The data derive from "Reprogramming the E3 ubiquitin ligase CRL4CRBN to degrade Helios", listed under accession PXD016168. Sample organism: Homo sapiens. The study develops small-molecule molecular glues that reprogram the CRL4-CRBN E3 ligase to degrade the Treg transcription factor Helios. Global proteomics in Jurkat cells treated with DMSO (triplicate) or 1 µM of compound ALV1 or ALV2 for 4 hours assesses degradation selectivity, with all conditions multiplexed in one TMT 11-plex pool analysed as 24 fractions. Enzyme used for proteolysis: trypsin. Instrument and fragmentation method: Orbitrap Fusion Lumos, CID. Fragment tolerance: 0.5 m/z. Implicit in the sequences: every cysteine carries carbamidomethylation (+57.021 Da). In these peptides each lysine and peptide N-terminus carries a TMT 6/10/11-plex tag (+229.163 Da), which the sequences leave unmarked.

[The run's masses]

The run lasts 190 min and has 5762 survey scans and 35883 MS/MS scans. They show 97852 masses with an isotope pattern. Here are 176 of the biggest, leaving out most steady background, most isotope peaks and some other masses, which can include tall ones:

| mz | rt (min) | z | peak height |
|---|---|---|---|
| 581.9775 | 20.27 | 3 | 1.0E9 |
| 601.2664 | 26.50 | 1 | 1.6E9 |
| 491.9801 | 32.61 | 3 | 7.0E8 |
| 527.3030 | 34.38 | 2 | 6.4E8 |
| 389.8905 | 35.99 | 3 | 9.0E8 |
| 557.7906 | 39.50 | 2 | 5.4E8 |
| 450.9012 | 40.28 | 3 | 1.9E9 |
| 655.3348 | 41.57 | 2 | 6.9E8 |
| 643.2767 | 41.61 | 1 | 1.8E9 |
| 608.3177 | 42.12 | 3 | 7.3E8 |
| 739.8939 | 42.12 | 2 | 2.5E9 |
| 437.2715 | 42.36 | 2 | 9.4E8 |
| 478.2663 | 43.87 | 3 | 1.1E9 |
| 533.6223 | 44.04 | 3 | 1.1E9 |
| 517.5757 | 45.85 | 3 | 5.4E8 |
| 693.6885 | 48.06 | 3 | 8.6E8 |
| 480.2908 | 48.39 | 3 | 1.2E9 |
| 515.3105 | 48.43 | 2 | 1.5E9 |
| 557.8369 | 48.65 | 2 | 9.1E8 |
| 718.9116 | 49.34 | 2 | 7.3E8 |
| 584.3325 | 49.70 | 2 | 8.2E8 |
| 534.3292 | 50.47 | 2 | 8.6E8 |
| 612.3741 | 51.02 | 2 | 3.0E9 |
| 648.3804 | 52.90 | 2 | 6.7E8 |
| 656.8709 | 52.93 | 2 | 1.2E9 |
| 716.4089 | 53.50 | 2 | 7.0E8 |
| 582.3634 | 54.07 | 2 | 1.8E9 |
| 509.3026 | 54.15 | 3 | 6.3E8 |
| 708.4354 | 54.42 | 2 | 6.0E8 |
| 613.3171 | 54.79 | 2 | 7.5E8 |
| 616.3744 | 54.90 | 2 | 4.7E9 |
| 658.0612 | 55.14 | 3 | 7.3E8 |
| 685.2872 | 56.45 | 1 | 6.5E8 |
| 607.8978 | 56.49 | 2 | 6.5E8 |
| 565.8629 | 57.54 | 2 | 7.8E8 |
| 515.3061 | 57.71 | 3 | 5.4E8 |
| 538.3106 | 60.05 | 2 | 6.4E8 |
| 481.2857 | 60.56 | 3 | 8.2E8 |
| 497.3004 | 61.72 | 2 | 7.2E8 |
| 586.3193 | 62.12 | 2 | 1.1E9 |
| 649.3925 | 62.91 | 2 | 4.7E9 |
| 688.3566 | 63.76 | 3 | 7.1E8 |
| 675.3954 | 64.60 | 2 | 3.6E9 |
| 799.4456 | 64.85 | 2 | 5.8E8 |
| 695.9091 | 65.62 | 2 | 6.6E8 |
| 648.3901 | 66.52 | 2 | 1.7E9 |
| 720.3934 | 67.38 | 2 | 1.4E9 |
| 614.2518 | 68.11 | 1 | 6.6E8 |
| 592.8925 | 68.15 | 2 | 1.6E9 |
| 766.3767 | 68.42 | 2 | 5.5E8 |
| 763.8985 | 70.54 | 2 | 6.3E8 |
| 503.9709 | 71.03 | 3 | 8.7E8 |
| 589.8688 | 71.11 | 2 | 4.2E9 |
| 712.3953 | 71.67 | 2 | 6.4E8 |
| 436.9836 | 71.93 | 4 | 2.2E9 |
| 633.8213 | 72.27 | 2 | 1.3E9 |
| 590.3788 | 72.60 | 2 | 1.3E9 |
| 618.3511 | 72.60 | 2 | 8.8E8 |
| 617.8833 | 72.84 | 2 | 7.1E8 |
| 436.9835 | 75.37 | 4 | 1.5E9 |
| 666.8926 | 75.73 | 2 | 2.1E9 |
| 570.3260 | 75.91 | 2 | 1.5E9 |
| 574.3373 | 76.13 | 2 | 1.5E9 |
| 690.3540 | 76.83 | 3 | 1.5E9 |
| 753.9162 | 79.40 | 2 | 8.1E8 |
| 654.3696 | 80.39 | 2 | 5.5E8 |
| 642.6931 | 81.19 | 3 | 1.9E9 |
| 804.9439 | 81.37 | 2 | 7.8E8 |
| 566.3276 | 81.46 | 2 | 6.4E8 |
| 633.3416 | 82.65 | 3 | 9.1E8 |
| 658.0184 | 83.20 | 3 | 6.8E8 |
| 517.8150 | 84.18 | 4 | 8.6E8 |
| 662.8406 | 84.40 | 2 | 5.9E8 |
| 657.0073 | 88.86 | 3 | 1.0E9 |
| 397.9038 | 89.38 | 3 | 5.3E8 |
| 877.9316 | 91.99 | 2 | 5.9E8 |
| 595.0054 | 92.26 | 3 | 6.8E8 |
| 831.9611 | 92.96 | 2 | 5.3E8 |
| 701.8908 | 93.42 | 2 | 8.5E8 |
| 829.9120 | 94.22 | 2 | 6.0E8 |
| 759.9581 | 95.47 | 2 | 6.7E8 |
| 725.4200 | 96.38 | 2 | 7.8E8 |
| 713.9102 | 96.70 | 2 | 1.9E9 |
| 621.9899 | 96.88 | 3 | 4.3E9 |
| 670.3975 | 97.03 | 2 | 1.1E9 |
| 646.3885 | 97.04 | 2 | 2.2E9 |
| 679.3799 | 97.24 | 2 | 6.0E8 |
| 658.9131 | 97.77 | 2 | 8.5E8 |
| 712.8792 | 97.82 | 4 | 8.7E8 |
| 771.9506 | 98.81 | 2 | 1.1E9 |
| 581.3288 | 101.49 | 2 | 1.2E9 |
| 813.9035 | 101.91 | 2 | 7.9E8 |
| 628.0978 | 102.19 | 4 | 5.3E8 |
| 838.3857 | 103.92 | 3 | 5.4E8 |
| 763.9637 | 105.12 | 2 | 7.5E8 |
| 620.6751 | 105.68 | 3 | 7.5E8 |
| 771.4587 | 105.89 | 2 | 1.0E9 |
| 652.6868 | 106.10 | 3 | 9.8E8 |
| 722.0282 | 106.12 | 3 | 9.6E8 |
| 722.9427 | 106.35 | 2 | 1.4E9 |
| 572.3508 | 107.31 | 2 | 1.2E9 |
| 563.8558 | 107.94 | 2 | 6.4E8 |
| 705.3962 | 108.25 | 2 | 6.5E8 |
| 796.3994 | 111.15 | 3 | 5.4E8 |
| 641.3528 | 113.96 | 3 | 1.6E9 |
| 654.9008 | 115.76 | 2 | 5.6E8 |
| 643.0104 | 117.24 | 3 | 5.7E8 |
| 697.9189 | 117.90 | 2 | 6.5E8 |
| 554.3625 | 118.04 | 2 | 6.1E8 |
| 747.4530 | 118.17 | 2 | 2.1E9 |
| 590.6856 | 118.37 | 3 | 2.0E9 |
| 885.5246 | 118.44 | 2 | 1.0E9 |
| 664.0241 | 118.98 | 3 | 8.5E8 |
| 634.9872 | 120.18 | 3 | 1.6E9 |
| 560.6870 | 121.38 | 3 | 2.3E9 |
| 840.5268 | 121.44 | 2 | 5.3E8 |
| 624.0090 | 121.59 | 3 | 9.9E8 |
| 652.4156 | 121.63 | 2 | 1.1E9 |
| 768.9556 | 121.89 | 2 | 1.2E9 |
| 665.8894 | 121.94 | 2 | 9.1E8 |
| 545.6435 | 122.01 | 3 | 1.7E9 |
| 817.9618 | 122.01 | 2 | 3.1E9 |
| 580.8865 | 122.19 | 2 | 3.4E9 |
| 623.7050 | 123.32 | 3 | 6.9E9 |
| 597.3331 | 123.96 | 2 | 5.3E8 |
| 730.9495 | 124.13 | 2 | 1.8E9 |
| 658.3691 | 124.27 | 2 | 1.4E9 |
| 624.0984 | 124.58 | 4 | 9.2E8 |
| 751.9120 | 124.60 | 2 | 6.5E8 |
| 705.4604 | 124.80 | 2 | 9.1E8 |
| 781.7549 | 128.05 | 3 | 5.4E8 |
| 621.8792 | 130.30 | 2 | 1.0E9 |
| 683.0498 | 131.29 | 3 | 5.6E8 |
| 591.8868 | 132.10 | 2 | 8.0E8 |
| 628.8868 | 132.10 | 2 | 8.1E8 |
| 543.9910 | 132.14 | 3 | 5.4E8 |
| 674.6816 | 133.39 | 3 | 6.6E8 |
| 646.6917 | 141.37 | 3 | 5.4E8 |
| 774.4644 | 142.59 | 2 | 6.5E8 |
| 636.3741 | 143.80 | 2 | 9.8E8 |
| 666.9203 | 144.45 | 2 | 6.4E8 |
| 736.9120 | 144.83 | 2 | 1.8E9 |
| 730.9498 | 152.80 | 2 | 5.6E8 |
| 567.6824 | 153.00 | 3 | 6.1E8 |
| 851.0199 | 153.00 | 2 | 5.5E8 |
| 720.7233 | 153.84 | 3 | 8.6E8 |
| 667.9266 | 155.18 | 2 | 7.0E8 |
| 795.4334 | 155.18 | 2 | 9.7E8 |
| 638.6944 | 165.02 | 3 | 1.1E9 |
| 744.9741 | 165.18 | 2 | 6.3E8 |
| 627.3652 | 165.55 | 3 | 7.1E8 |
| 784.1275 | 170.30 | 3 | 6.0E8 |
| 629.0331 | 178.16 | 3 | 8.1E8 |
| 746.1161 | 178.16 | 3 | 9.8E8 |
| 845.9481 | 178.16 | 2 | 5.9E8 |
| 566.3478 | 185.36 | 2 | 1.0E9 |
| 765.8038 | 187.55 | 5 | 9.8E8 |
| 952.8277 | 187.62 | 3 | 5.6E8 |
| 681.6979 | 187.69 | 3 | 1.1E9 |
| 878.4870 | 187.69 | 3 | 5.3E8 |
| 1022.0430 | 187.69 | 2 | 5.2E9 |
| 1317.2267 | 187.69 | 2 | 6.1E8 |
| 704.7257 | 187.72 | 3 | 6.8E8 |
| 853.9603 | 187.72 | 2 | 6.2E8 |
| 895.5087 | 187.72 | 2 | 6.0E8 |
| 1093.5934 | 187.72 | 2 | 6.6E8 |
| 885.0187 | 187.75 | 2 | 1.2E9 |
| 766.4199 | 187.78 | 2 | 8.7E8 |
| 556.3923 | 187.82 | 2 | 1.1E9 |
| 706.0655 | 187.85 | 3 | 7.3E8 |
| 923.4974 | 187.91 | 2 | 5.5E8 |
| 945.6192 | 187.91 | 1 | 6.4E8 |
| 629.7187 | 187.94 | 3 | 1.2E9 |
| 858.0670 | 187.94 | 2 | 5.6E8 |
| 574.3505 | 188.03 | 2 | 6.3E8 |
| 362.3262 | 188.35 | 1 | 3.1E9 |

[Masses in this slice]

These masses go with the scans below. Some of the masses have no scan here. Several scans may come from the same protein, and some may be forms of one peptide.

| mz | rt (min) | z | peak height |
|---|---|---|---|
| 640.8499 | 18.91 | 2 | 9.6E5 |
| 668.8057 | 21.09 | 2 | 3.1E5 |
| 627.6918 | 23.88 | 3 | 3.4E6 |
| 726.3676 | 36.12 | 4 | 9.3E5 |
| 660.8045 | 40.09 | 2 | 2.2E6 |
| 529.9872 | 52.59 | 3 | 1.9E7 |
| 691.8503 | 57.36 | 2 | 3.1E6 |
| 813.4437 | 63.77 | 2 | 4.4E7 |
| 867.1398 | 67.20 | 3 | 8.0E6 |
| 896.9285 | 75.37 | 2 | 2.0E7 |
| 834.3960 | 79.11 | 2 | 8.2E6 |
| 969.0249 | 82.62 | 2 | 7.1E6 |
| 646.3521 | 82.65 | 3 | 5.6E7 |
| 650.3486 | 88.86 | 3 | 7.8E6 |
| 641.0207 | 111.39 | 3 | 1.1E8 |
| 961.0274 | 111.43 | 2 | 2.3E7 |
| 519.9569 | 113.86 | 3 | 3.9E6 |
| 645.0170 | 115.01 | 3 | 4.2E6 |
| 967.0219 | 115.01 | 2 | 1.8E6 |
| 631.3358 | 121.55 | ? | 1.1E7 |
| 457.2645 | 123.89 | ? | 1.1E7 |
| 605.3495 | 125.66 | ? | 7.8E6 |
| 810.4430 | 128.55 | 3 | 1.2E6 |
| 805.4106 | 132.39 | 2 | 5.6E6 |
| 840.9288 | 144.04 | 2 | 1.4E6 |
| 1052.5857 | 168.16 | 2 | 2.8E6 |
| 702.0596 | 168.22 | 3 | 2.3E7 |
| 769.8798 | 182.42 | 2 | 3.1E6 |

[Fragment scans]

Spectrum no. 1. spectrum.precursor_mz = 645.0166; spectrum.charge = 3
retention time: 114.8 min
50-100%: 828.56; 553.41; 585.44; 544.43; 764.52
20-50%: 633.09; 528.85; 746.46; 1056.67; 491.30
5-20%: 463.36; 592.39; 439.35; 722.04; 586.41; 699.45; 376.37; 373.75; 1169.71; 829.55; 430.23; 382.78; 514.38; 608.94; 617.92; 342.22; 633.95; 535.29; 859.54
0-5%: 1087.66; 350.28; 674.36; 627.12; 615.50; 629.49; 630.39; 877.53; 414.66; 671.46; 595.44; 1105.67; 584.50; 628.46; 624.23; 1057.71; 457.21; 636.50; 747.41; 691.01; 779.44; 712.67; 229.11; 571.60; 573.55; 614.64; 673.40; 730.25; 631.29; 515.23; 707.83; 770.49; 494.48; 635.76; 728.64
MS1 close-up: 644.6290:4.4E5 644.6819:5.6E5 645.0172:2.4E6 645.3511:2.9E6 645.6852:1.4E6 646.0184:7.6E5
Peak annotations:
y(1): 376.37
y(5)++: 382.78
y(6)-H2O++: 430.23
y(6)++: 439.35
b(6)++: 463.36
y(2): 491.30
b(7)++: 528.85
y(8)-H2O++: 544.43
y(8)++: 553.41
b(8)++: 585.44
y(3): 592.39
y(9)++: 617.92
y(10)++: 674.36
b(4): 699.45
b(11)++: 722.04
y(5)-H2O: 746.46
y(5): 764.52
b(12)-H2O++: 770.49
b(5): 828.56
b(5) 13C: 829.55
y(6)-H2O: 859.54
y(6): 877.53
b(7): 1056.67
b(7) 13C: 1057.71
y(8)-H2O: 1087.66
y(8): 1105.67
b(8): 1169.71
Candidate sequences:
* EQVLEPMLN[Deamidated]GTDK [99%]
Protein: DNA topoisomerase 2-beta (TOP2B, Q02880)

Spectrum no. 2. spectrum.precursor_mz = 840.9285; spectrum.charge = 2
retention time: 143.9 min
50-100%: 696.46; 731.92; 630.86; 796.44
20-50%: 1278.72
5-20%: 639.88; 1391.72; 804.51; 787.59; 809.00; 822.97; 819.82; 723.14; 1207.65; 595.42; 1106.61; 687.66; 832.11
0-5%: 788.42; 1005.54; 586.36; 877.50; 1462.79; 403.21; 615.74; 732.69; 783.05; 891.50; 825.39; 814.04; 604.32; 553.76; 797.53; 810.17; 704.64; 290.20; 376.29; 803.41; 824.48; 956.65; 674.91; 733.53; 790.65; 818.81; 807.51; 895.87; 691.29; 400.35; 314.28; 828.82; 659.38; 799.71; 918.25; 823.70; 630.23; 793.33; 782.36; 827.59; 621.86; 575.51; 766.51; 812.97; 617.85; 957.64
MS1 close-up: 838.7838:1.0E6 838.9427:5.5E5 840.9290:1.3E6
Peak annotations:
y(3): 290.20
b(2): 400.35
y(4): 403.21
b(4): 691.29
b(5): 804.51
parent-H2O++: 832.11
y(9): 877.50
b(6): 891.50
b(7): 1005.54
b(8): 1106.61
b(9): 1207.65
b(10): 1278.72
b(11): 1391.72
b(12): 1462.79
Candidate sequences:
* AVCMLSNTTAIAEA [90%]
Protein: Tubulin alpha-1B chain (TUBA1B, P68363) (or a close relative)

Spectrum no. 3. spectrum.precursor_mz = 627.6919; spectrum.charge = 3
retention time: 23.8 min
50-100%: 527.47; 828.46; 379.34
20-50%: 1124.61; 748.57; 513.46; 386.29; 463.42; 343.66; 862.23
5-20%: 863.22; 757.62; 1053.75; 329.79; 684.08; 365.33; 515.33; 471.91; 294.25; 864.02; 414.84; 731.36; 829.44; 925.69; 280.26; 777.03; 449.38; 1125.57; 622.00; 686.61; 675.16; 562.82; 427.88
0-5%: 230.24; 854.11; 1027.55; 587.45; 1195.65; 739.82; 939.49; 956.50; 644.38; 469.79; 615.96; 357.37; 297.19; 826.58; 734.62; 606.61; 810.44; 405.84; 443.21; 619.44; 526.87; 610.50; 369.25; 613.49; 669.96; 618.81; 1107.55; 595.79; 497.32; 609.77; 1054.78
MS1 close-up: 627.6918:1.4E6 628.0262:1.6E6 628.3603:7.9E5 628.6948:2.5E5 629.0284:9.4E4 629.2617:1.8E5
Peak annotations:
b(1)++: 294.25
y(4)-NH3: 369.25
b(3)++: 379.34
y(4): 386.29
y(8)++: 414.84
b(4)++: 427.88
b(5)++: 463.42
y(9)-H2O++: 469.79
y(5)-H2O: 497.32
y(5): 515.33
b(6)++: 527.47
y(11)++: 562.82
b(1): 587.45
b(8)++: 619.44
y(6): 644.38
b(9)++: 684.08
b(2): 686.61
y(7): 731.36
b(10)++: 748.57
b(3): 757.62
b(11)++: 777.03
y(8)-H2O: 810.44
y(8): 828.46
y(8) 13C: 829.44
b(13)++: 854.11
b(5): 925.69
y(9)-NH3: 939.49
y(9): 956.50
y(10): 1027.55
b(6): 1053.75
b(6) 13C: 1054.78
y(11)-NH3: 1107.55
y(11): 1124.61
y(11) 13C: 1125.57
y(12): 1195.65
Candidate sequences:
* KVAPAQPSEEGPGR [99%]
Protein: Eukaryotic translation initiation factor 4B (EIF4B, P23588)

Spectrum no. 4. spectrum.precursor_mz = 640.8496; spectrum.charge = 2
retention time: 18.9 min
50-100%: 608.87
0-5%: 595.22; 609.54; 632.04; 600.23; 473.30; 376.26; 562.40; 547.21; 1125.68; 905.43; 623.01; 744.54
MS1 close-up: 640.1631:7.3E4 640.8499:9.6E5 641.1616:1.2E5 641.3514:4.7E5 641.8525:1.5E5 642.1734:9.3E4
Peak annotations:
y(1): 376.26
b(2): 473.30
y(3): 562.40
parent-H2O++: 632.04
b(6): 905.43
Candidate sequences:
* NEM[Oxidation]VGEK [90%]
Protein: Histidine--tRNA ligase, cytoplasmic (HARS1, P12081)

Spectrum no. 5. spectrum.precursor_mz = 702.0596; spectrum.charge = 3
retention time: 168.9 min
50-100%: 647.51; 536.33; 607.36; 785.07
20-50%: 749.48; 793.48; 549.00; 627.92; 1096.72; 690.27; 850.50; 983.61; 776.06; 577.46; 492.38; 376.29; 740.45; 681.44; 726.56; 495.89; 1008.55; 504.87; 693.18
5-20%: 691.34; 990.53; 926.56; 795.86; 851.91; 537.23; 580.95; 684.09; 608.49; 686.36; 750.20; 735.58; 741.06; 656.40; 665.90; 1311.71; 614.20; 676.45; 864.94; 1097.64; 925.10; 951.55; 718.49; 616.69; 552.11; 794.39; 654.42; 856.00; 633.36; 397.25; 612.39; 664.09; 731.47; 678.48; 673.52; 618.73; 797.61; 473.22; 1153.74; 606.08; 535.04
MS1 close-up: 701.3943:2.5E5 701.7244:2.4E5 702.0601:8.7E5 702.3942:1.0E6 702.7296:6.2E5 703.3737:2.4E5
Peak annotations:
y(1): 376.29
y(4)++: 397.25
b(8)++: 492.38
y(7)++: 504.87
y(2): 536.33
y(2) 13C: 537.23
b(9)++: 549.00
b(10)++: 577.46
y(9)-H2O++: 580.95
y(3): 607.36
y(3) 13C: 608.49
b(11)++: 627.92
b(12)-H2O++: 647.51
y(10)++: 654.42
b(12)++: 656.40
y(11)++: 690.27
y(12)++: 718.49
b(5): 726.56
b(13)-H2O++: 740.45
b(13)++: 749.48
b(14)++: 785.07
y(4): 793.48
y(4) 13C: 794.39
b(6): 797.61
y(5): 850.50
b(15)-H2O++: 856.00
b(15)++: 864.94
b(7): 926.56
y(6): 951.55
b(8): 983.61
y(7)-H2O: 990.53
y(7): 1008.55
b(9): 1096.72
b(9) 13C: 1097.64
b(10): 1153.74
b(12): 1311.71
Candidate sequences:
* VLINGAEGIGTGWACK [99%]
Protein: DNA topoisomerase 2-beta (TOP2B, Q02880)

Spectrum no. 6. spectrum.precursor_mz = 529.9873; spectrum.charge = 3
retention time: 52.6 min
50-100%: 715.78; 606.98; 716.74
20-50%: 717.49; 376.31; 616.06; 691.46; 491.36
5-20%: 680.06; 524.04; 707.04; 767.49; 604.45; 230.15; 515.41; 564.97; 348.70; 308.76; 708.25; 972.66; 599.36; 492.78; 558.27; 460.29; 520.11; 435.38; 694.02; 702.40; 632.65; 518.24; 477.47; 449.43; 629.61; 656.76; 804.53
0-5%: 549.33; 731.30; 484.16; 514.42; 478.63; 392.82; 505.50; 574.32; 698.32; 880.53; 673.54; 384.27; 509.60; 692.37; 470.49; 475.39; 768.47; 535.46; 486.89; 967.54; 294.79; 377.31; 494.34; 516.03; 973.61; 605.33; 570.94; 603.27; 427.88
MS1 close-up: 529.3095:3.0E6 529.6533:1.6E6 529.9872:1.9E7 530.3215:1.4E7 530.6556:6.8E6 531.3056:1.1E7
Peak annotations:
b(3)++: 308.76
y(1): 376.31
y(1) 13C: 377.31
b(5)++: 392.82
b(6)++: 449.43
b(2): 460.29
y(7)++: 486.89
y(2): 491.36
b(7)++: 492.78
parent-H2O+++: 524.04
b(8)++: 549.33
y(8)++: 564.97
b(3)-NH3: 599.36
y(3): 604.45
y(3) 13C: 605.33
b(9)++: 606.98
y(4): 691.46
y(4) 13C: 692.37
b(5)-NH3: 767.49
b(5)-NH3 13C: 768.47
y(5): 804.53
y(7): 972.66
y(7) 13C: 973.61
Candidate sequences:
* TERPALSLDK [99%]
Protein: Calcineurin-binding protein cabin-1 (CABIN1, Q9Y6J0)

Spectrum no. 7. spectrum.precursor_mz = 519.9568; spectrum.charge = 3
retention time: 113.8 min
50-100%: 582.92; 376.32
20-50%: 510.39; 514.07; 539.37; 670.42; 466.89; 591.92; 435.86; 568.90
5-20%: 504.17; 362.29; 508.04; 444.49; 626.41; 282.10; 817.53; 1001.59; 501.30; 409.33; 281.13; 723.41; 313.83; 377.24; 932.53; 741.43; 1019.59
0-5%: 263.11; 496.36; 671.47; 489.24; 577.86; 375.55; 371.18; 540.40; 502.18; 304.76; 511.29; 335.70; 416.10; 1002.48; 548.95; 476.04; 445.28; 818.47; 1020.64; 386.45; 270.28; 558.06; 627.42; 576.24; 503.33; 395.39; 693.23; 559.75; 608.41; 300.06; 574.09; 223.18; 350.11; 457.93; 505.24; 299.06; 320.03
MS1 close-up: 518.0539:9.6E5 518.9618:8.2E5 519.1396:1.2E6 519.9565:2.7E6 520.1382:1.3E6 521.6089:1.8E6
Peak annotations:
y(3)++: 313.83
b(4)++: 335.70
y(4)-H2O++: 362.29
y(4)++: 371.18
y(1): 376.32
y(1) 13C: 377.24
b(5)++: 409.33
y(5)-H2O++: 435.86
b(2) or y(5)++: 444.49
b(6)++: 466.89
b(7)-H2O++: 501.30
b(7)++: 510.39
parent-H2O+++: 514.07
y(2): 539.37
y(2) 13C: 540.40
y(7)-H2O++: 548.95
b(8)-H2O++: 582.92
b(8)++: 591.92
y(3): 626.41
y(3) 13C: 627.42
b(4): 670.42
b(4) 13C: 671.47
y(4)-H2O: 723.41
y(4): 741.43
b(5): 817.53
b(5) 13C: 818.47
b(6): 932.53
b(7)-H2O: 1001.59
b(7)-H2O 13C: 1002.48
b(7): 1019.59
b(7) 13C: 1020.64
Candidate sequences:
* TLPEFDSYK [99%]
Protein: Calcineurin-binding protein cabin-1 (CABIN1, Q9Y6J0)

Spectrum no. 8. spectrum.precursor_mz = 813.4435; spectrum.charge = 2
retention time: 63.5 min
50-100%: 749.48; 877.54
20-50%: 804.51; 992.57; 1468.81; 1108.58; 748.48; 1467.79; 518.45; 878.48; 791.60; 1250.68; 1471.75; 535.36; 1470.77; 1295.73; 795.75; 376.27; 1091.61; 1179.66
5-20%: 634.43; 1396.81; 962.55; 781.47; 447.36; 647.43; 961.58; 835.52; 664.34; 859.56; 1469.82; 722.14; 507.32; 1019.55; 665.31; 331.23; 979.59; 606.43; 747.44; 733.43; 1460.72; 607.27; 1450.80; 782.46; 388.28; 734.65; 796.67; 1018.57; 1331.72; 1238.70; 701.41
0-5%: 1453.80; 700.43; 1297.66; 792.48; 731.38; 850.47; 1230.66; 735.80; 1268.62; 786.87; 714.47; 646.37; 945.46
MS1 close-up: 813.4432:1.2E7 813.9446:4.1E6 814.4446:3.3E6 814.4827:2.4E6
Peak annotations:
b(1): 331.23
y(1): 376.27
b(2): 388.28
y(2): 447.36
a(3): 507.32
y(3): 518.45
b(3): 535.36
a(4): 606.43
b(4): 634.43
y(4): 647.43
y(5): 748.48
b(5): 749.48
parent-H2O++: 804.51
a(6): 850.47
y(6)-H2O: 859.56
y(6): 877.54
b(7)-H2O: 961.58
b(7): 979.59
y(7): 992.57
y(8): 1091.61
b(8): 1108.58
b(9): 1179.66
y(9): 1238.70
b(10): 1250.68
y(10): 1295.73
Candidate sequences:
* TGFVDETEAAK [99%]
Protein: FIGNL1-interacting regulator of recombination and mitosis (FIRRM, Q9NSG2)

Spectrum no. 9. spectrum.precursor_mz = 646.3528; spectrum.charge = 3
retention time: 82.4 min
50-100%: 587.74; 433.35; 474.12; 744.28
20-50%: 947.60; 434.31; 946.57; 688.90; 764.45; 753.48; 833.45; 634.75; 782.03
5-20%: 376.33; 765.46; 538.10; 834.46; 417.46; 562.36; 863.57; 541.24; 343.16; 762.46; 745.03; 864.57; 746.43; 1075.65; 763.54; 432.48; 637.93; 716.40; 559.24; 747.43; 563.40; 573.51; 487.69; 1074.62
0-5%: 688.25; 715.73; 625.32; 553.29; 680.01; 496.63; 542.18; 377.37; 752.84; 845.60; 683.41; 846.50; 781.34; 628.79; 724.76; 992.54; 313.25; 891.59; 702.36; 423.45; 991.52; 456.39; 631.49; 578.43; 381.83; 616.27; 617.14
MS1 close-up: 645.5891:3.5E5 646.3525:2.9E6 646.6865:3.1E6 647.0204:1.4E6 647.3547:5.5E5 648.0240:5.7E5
Peak annotations:
y(1): 376.33
b(6)++: 417.46
y(2): 433.35
y(2) 13C: 434.31
b(7)++: 474.12
b(8)++: 538.10
y(3): 562.36
y(3) 13C: 563.40
b(9)++: 587.74
y(5)-H2O: 746.43
b(5): 762.46
y(5): 764.45
b(6): 833.45
y(6): 863.57
y(6) 13C: 864.57
b(7): 946.57
y(7): 991.52
b(8): 1074.62
Candidate sequences:
* M[Oxidation]SNALAIQVDSEGK [99%]
Protein: SNW domain-containing protein 1 (SNW1, Q13573)

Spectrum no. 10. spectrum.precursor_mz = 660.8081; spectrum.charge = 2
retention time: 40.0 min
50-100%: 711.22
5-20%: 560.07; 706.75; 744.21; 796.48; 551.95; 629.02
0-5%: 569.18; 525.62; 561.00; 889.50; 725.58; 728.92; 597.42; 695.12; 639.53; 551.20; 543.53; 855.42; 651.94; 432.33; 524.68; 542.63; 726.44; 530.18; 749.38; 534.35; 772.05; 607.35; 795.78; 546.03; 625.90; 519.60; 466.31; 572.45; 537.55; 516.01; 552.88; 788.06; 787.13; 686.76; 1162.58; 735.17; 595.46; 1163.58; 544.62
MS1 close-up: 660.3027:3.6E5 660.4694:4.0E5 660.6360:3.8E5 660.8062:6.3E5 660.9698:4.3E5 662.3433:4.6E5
Peak annotations:
b(2): 432.33
parent-H2O++: 651.94
b(5): 855.42
y(7): 889.50
Candidate sequences:
* SDYMEYAGR [90%]
Protein: UDP-N-acetylglucosamine transferase subunit ALG13 (ALG13, Q9NP73)

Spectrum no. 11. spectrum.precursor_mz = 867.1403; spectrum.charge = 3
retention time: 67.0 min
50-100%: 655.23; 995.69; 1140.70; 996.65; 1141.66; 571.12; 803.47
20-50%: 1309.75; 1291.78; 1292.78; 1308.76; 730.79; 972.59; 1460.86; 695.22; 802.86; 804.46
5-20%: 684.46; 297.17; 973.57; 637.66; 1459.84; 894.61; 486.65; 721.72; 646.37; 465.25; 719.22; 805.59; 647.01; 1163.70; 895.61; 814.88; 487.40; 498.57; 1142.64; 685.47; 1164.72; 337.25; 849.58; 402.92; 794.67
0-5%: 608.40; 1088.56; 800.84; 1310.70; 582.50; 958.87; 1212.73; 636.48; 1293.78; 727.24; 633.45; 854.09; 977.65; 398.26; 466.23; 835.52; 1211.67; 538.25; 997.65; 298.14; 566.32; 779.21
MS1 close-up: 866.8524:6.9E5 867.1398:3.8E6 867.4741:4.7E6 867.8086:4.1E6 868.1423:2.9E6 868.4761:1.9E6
Peak annotations:
y(8)++: 402.92
b(3)-NH3: 566.32
y(12)++: 571.12
y(6): 636.48
y(14)++: 655.23
b(4): 684.46
b(4) 13C: 685.47
b(11)++: 695.22
y(15)++: 719.22
b(12)-H2O++: 721.72
b(12)++: 730.79
b(13)++: 779.21
y(17)++: 802.86
y(8): 804.46
y(8) 13C: 805.59
b(6): 894.61
b(6) 13C: 895.61
y(20)++: 958.87
y(10): 972.59
y(10) 13C: 973.57
b(7)-H2O: 977.65
b(7): 995.69
b(7) 13C: 996.65
y(12): 1140.70
y(12) 13C: 1141.66
b(9): 1163.70
b(9) 13C: 1164.72
y(13): 1211.67
b(10): 1291.78
b(10) 13C: 1292.78
y(14): 1308.76
b(12): 1459.84
Candidate sequences:
* QQPTPLTPAQPAPAPAPATTTGTR [90%]
Protein: Calcineurin-binding protein cabin-1 (CABIN1, Q9Y6J0)

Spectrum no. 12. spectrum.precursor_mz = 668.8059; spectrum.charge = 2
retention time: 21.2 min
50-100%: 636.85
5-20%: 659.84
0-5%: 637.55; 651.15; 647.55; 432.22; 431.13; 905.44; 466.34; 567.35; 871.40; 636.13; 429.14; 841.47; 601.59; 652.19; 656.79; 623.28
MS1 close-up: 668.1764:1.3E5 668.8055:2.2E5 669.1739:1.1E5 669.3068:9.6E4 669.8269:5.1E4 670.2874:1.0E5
Peak annotations:
b(2): 432.22
parent-H2O++: 659.84
y(7): 905.44
Candidate sequences:
* SDYM[Oxidation]EYAGR [90%]
Protein: UDP-N-acetylglucosamine transferase subunit ALG13 (ALG13, Q9NP73)

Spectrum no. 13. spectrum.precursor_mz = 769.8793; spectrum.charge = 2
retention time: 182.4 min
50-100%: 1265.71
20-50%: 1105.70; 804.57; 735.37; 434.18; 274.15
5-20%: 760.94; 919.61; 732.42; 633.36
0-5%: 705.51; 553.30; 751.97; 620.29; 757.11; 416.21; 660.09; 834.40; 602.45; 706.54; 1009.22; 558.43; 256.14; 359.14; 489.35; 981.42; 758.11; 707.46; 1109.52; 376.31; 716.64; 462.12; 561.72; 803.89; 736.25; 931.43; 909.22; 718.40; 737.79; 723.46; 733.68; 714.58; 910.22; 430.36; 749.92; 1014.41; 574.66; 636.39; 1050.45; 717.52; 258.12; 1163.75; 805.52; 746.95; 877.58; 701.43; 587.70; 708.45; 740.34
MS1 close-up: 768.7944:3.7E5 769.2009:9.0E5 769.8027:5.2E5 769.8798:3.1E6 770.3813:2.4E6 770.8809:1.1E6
Peak annotations:
y(3)-H2O: 256.14
y(3): 274.15
y(4)-H2O: 416.21
y(4): 434.18
b(3): 558.43
y(5)-H2O: 602.45
y(5): 620.29
b(4): 705.51
b(4) 13C: 706.54
y(6): 735.37
y(6) 13C: 736.25
parent-H2O++: 760.94
b(5): 804.57
b(5) 13C: 805.52
y(7): 834.40
b(6): 919.61
y(8): 981.42
b(7): 1105.70
y(9): 1109.52
b(8): 1265.71
Candidate sequences:
* SIQFVDWCPTG [99%]
Protein: Tubulin alpha-1B chain (TUBA1B, P68363) (or a close relative)

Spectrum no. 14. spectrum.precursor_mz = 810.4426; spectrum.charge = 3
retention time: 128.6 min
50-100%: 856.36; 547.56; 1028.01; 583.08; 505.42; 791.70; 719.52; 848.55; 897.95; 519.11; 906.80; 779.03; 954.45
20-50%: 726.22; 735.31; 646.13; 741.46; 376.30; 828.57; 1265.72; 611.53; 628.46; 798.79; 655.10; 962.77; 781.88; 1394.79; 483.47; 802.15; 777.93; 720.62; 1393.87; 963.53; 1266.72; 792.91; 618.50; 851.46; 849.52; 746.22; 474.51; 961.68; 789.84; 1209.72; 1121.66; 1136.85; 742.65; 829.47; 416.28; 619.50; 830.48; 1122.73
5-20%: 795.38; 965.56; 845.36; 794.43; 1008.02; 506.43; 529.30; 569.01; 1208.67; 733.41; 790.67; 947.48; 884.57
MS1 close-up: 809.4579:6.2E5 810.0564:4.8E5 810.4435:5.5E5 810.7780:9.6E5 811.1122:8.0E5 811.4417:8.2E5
Peak annotations:
y(1): 376.30
b(2): 416.28
b(7)++: 483.47
y(2): 505.42
y(2) 13C: 506.43
b(8)++: 519.11
b(3): 529.30
b(9)++: 547.56
b(10)++: 583.08
b(11)++: 611.53
y(3): 618.50
b(4): 628.46
b(12)++: 655.10
y(4): 719.52
y(4) 13C: 720.62
b(13)++: 735.31
b(5): 741.46
b(5) 13C: 742.65
b(14)++: 791.70
b(6): 828.57
b(6) 13C: 829.47
y(14)++: 845.36
y(5): 848.55
y(5) 13C: 849.52
b(15)++: 856.36
b(16)++: 906.80
y(6): 961.68
b(7): 965.56
y(17)++: 1008.02
b(18)++: 1028.01
y(7): 1121.66
y(7) 13C: 1122.73
y(8): 1208.67
y(9): 1265.72
y(9) 13C: 1266.72
y(11): 1393.87
Candidate sequences:
* ADLVISHAGAGSCLETLEK [99%]
Protein: UDP-N-acetylglucosamine transferase subunit ALG13 (ALG13, Q9NP73)

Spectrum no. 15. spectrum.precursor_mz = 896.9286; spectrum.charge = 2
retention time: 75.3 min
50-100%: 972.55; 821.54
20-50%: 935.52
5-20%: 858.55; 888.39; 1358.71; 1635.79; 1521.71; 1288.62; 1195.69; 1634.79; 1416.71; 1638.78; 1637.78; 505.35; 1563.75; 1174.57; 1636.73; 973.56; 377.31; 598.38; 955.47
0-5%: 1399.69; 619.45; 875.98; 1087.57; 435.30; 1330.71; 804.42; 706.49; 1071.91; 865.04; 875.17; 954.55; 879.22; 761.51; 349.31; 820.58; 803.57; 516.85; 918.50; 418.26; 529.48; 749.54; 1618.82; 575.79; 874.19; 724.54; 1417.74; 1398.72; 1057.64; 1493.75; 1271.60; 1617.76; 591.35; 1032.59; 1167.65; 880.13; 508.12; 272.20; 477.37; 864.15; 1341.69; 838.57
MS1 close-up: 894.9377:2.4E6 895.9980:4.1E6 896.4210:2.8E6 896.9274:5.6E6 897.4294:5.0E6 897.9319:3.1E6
Peak annotations:
y(2): 272.20
a(1): 349.31
b(1): 377.31
y(3)-NH3: 418.26
y(3): 435.30
a(2): 477.37
b(2): 505.35
a(3): 591.35
y(4): 598.38
b(3): 619.45
b(4): 706.49
y(5): 761.51
b(5)-H2O: 803.57
b(5)-NH3: 804.42
b(5): 821.54
y(6): 858.55
b(6)-NH3: 918.50
b(6): 935.52
y(7)-H2O: 954.55
y(7)-NH3: 955.47
y(7): 972.55
y(7) 13C: 973.56
b(7): 1032.59
y(8): 1087.57
y(9): 1174.57
b(8): 1195.69
y(10)-NH3: 1271.60
y(10): 1288.62
a(9): 1330.71
b(9)-NH3: 1341.69
b(9): 1358.71
y(11)-H2O: 1398.72
y(11)-NH3: 1399.69
y(11): 1416.71
y(11) 13C: 1417.74
a(10): 1493.75
b(10): 1521.71
b(11): 1618.82
Candidate sequences:
* FQNSDNPYYYPR [99%]
Protein: Telomerase-binding protein EST1A (SMG6, Q86US8)

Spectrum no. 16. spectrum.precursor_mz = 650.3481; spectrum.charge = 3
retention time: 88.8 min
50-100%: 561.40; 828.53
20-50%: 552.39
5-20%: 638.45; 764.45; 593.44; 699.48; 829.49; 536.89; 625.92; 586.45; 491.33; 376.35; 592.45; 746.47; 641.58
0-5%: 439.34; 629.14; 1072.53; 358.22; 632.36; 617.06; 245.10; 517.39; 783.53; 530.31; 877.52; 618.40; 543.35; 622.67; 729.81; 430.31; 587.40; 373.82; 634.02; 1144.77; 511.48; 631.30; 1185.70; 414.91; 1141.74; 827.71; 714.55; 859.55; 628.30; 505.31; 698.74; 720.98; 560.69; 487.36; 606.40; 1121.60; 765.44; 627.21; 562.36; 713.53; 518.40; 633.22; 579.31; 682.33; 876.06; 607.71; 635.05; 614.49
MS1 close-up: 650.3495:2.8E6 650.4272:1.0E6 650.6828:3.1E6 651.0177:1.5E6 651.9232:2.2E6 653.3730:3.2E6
Against scan 1, this peptide measures about 15.99 Da heavier. Shared peaks include scan 1's b(4), b(5), y(1), y(2), y(3), y(5), y(6) and y(6)++. Shifted by that mass, divided by the ion's charge: scan 1's b(7) to 1072.53, b(7)++ to 536.89, b(8) to 1185.70, b(8)++ to 593.44, y(8) to 1121.60.
Peak annotations:
y(1): 376.35
y(6)-H2O++: 430.31
y(6)++: 439.34
y(2): 491.33
b(7)++: 536.89
y(8)-H2O++: 552.39
y(8)++: 561.40
b(3): 586.45
b(3) 13C: 587.40
y(3): 592.45
b(8)++: 593.44
y(9)++: 625.92
y(4)-NH3: 632.36
y(4)-NH3 13C: 633.22
b(4): 699.48
y(5)-H2O: 746.47
y(5): 764.45
y(5) 13C: 765.44
b(5): 828.53
b(5) 13C: 829.49
y(6): 877.52
b(7): 1072.53
y(8): 1121.60
b(8): 1185.70
Candidate sequences:
* EQVLEPM[Oxidation]LN[Deamidated]GTDK [98%]
Protein: DNA topoisomerase 2-beta (TOP2B, Q02880)

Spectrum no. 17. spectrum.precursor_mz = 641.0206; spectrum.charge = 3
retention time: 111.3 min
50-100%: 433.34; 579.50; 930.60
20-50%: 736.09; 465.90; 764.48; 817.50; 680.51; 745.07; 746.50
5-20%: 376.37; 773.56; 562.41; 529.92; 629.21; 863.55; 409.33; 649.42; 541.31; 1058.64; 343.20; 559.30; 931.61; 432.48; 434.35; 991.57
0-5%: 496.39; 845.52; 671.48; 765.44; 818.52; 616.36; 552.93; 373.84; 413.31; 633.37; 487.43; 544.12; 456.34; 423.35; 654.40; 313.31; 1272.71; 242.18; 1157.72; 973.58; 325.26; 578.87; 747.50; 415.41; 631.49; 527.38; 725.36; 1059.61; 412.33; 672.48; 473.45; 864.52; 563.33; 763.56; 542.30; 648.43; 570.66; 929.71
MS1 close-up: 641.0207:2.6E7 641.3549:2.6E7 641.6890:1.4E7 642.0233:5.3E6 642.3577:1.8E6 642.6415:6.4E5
Compared with scan 9, the neutral mass is about 16.00 Da lighter. Shared peaks include scan 9's y(1), y(2), y(3), y(5), y(6) and y(7). Moved by the same mass, divided by the ion's charge: scan 9's b(5) to 746.50, b(6) to 817.50, b(6)++ to 409.33, b(7) to 930.60, b(7)++ to 465.90.
Peak annotations:
y(4)++: 325.26
y(1): 376.37
b(6)++: 409.33
y(2)-H2O: 415.41
y(6)++: 432.48
y(2): 433.34
y(2) 13C: 434.35
b(7)++: 465.90
y(7)-H2O++: 487.43
y(7)++: 496.39
b(8)++: 529.92
y(8)++: 552.93
y(3): 562.41
y(3) 13C: 563.33
b(9)++: 579.50
b(4)-NH3: 616.36
y(4)-H2O: 631.49
b(4): 633.37
y(4): 649.42
y(11)++ or b(11)++: 680.51
b(12)-H2O++: 736.09
b(12)++: 745.07
b(5): 746.50
y(5): 764.48
y(5) 13C: 765.44
b(13)++: 773.56
b(6): 817.50
b(6) 13C: 818.52
y(6)-H2O: 845.52
y(6): 863.55
y(6) 13C: 864.52
b(7): 930.60
b(7) 13C: 931.61
y(7)-H2O: 973.58
y(7): 991.57
b(8): 1058.64
b(8) 13C: 1059.61
b(9): 1157.72
b(10): 1272.71
Candidate sequences:
* MSNALAIQVDSEGK [99%]
Protein: SNW domain-containing protein 1 (SNW1, Q13573)

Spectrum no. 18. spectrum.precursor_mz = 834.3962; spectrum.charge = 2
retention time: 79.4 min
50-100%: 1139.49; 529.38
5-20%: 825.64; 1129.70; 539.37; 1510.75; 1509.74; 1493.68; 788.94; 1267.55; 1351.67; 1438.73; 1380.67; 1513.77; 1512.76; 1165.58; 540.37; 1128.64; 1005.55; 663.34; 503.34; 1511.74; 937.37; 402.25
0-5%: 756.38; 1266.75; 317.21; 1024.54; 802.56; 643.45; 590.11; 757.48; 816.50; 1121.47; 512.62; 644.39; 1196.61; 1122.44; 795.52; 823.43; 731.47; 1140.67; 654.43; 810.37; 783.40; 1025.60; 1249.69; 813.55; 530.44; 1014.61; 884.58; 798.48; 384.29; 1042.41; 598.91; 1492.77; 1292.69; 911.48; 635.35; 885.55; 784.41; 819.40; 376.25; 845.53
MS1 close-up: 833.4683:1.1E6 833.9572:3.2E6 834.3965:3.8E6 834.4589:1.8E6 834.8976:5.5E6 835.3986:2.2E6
Peak annotations:
b(1): 317.21
y(3)-NH3: 384.29
b(2): 503.34
y(5): 529.38
y(5) 13C: 530.44
a(3): 635.35
b(3): 663.34
y(7): 731.47
a(4): 795.52
b(4): 823.43
parent-H2O++: 825.64
y(8): 845.53
b(5): 937.37
y(9): 1005.55
b(6): 1024.54
b(6) 13C: 1025.60
b(7)-H2O: 1121.47
b(7): 1139.49
b(7) 13C: 1140.67
y(10): 1165.58
b(8): 1196.61
b(9): 1267.55
y(11): 1351.67
b(10): 1380.67
b(11): 1493.68
Candidate sequences:
* SWCCNSDGALLR [99%]
Protein: Calcineurin-binding protein cabin-1 (CABIN1, Q9Y6J0)

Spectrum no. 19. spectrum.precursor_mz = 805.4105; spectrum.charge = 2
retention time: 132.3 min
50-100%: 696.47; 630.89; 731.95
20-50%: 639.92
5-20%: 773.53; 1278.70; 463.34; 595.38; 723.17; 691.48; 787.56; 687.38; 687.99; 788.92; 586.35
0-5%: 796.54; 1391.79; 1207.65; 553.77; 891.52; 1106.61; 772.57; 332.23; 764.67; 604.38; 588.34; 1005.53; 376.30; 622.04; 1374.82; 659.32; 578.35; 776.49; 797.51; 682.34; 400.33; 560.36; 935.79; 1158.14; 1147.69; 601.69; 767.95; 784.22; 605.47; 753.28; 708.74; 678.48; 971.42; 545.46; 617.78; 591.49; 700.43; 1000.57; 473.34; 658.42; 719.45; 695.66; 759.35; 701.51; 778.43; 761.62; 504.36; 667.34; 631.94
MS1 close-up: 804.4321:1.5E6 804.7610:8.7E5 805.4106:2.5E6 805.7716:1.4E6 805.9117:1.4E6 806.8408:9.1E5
Compared with scan 2, this peptide measures about 71.04 Da lighter. Shared peaks include scan 2's b(4), b(6), b(7), b(8), b(9), b(10) and b(11). Shifted by that mass: scan 2's y(4) to 332.23 (y(3) here).
Peak annotations:
y(3): 332.23
y(5): 504.36
b(4): 691.48
a(5): 776.49
parent-H2O++: 796.54
b(6): 891.52
b(7): 1005.53
b(8): 1106.61
b(9): 1207.65
b(10): 1278.70
b(11)-NH3: 1374.82
b(11): 1391.79
Candidate sequences:
* AVCMLSNTTAIAE [90%]
Protein: Tubulin alpha-1B chain (TUBA1B, P68363) (or a close relative)

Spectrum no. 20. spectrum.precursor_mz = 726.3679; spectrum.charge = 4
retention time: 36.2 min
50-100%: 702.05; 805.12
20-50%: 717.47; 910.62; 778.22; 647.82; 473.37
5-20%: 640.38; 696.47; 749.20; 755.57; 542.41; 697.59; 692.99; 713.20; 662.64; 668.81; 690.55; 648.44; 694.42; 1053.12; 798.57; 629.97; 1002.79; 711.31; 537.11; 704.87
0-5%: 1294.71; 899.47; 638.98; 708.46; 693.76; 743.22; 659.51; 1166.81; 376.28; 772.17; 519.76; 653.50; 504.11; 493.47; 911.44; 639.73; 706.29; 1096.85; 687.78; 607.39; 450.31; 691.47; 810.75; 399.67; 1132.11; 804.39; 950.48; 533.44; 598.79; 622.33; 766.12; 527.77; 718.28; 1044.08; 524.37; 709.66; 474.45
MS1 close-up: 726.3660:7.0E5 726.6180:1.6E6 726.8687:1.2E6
Peak annotations:
y(1): 376.28
y(2): 473.37
y(2) 13C: 474.45
y(8)-H3PO4++: 493.47
y(3)-H3PO4 or y(8)++: 542.41
y(3)-H2O: 622.33
y(3): 640.38
y(10)++: 647.82
b(18)+++: 668.81
y(4)-NH3: 694.42
parent-H3PO4++++: 702.05
y(4): 711.31
b(21)-H2O+++: 749.20
b(13)++: 755.57
b(22)-H3PO4+++: 778.22
y(5): 798.57
b(14)++: 805.12
y(6): 899.47
b(16)++: 910.62
b(18)++: 1002.79
b(19)++: 1053.12
b(21)++: 1132.11
b(22)-H3PO4++: 1166.81
y(10): 1294.71
Candidate sequences:
* REHASIDAQSGAGVPNPSTSAS[Phospho]PK [99%]
Protein: NAD-dependent protein deacetylase sirtuin-2 (SIRT2, Q8IXJ6)

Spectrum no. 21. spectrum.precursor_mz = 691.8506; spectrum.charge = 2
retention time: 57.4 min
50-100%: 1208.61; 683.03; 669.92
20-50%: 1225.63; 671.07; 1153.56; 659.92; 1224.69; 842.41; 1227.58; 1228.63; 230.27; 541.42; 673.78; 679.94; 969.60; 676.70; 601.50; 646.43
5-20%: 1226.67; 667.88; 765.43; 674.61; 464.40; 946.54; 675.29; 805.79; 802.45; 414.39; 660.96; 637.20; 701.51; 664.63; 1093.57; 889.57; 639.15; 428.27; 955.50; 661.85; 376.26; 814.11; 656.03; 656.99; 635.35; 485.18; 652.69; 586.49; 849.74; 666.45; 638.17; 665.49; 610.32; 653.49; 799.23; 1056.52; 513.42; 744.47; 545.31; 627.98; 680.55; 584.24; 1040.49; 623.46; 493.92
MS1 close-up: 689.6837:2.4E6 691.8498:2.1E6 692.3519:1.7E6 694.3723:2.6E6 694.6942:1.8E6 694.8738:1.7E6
Peak annotations:
b(2): 428.27
a(3): 513.42
b(3): 541.42
parent-H2O++: 683.03
b(4): 701.51
b(5): 802.45
y(7): 842.41
b(6): 889.57
b(7): 946.54
y(8): 955.50
y(9): 1056.52
b(8): 1093.57
b(9): 1208.61
Candidate sequences:
* PTLCTSGFDR [99%]
Protein: Calcineurin-binding protein cabin-1 (CABIN1, Q9Y6J0)

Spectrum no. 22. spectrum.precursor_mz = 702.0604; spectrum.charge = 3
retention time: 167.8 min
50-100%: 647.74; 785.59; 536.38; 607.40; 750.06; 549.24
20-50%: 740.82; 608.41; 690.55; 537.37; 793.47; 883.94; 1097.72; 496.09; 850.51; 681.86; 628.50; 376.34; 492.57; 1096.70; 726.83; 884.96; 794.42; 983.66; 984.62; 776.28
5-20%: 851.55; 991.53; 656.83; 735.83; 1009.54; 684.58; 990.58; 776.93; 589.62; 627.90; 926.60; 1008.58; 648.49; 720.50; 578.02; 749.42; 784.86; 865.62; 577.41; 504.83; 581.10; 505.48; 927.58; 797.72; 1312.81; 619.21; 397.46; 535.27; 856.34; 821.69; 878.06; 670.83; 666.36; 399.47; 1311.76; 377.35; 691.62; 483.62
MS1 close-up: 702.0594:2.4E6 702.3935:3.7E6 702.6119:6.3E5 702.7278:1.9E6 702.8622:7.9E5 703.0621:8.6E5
The same precursor as scan 5. The peaks in common include that scan's y(1), y(2), y(3), y(4), y(4)++, y(5), y(7) and y(7)++.
Peak annotations:
y(1): 376.34
y(1) 13C: 377.35
y(4)++: 397.46
b(6)++: 399.47
b(8)-H2O++: 483.62
b(8)++: 492.57
y(7)++: 504.83
y(2): 536.38
y(2) 13C: 537.37
b(9)++: 549.24
b(10)++: 577.41
y(3): 607.40
y(3) 13C: 608.41
b(11)++: 627.90
b(13)++: 749.42
b(14)++: 784.86
y(4): 793.47
y(5): 850.51
y(5) 13C: 851.55
b(7): 926.60
b(8): 983.66
y(7)-H2O: 990.58
y(7)-NH3: 991.53
y(7): 1008.58
b(9): 1096.70
b(12): 1311.76
Candidate sequences:
* VLINGAEGIGTGWACK [99%]
Protein: DNA topoisomerase 2-beta (TOP2B, Q02880)

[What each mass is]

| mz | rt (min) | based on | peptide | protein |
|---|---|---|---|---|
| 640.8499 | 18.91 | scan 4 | NEM[Oxidation]VGEK | HARS1 |
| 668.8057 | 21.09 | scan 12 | SDYM[Oxidation]EYAGR | ALG13 |
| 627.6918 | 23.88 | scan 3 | KVAPAQPSEEGPGR | EIF4B |
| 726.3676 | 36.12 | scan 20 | REHASIDAQSGAGVPNPSTSAS[Phospho]PK | SIRT2 |
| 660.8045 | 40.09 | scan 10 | SDYMEYAGR | ALG13 |
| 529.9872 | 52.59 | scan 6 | TERPALSLDK | CABIN1 |
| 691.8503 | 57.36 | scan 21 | PTLCTSGFDR | CABIN1 |
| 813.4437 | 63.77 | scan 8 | TGFVDETEAAK | FIRRM |
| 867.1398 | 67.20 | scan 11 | QQPTPLTPAQPAPAPAPATTTGTR | CABIN1 |
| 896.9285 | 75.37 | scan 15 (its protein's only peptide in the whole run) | FQNSDNPYYYPR | SMG6 (rests on one peptide) |
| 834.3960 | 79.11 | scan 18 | SWCCNSDGALLR | CABIN1 |
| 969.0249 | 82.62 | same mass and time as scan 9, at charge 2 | M[Oxidation]SNALAIQVDSEGK | SNW1 |
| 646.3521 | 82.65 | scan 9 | M[Oxidation]SNALAIQVDSEGK | SNW1 |
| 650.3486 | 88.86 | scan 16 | EQVLEPM[Oxidation]LN[Deamidated]GTDK | TOP2B |
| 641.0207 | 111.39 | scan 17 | MSNALAIQVDSEGK | SNW1 |
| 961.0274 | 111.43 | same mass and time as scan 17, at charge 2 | MSNALAIQVDSEGK | SNW1 |
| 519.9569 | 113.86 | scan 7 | TLPEFDSYK | CABIN1 |
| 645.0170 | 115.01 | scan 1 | EQVLEPMLN[Deamidated]GTDK | TOP2B |
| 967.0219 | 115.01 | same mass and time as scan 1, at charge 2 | EQVLEPMLN[Deamidated]GTDK | TOP2B |
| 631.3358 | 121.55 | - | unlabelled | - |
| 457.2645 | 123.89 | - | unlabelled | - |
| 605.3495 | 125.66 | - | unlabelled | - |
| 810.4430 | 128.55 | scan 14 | ADLVISHAGAGSCLETLEK | ALG13 |
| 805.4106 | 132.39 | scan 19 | AVCMLSNTTAIAE | TUBA1B (or a close relative) |
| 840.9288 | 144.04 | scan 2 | AVCMLSNTTAIAEA | TUBA1B (or a close relative) |
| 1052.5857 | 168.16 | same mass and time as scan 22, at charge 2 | VLINGAEGIGTGWACK | TOP2B |
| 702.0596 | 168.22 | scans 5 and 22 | VLINGAEGIGTGWACK | TOP2B |
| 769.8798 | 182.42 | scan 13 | SIQFVDWCPTG | TUBA1B (or a close relative) |

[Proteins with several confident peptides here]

- Scans 1, 5, 16 and 22: 2 peptides of DNA topoisomerase 2-beta (TOP2B, Q02880). These scans cover residues 869-884 and 958-970 of its 1626 residues.
- Scans 2, 13 and 19: 3 peptides of Tubulin alpha-1B chain (TUBA1B, P68363). These scans cover residues 340-350 and 374-387 of its 451 residues. Each could also come from a close relative.
- Scans 6, 7, 11, 18 and 21: 5 peptides of Calcineurin-binding protein cabin-1 (CABIN1, Q9Y6J0). These scans cover residues 714-723, 903-914, 989-997, 1019-1028 and 1808-1831 of its 2220 residues.
- Scans 10, 12 and 14: 2 peptides of UDP-N-acetylglucosamine transferase subunit ALG13 (ALG13, Q9NP73). These scans cover residues 74-92 and 483-491 of its 1137 residues.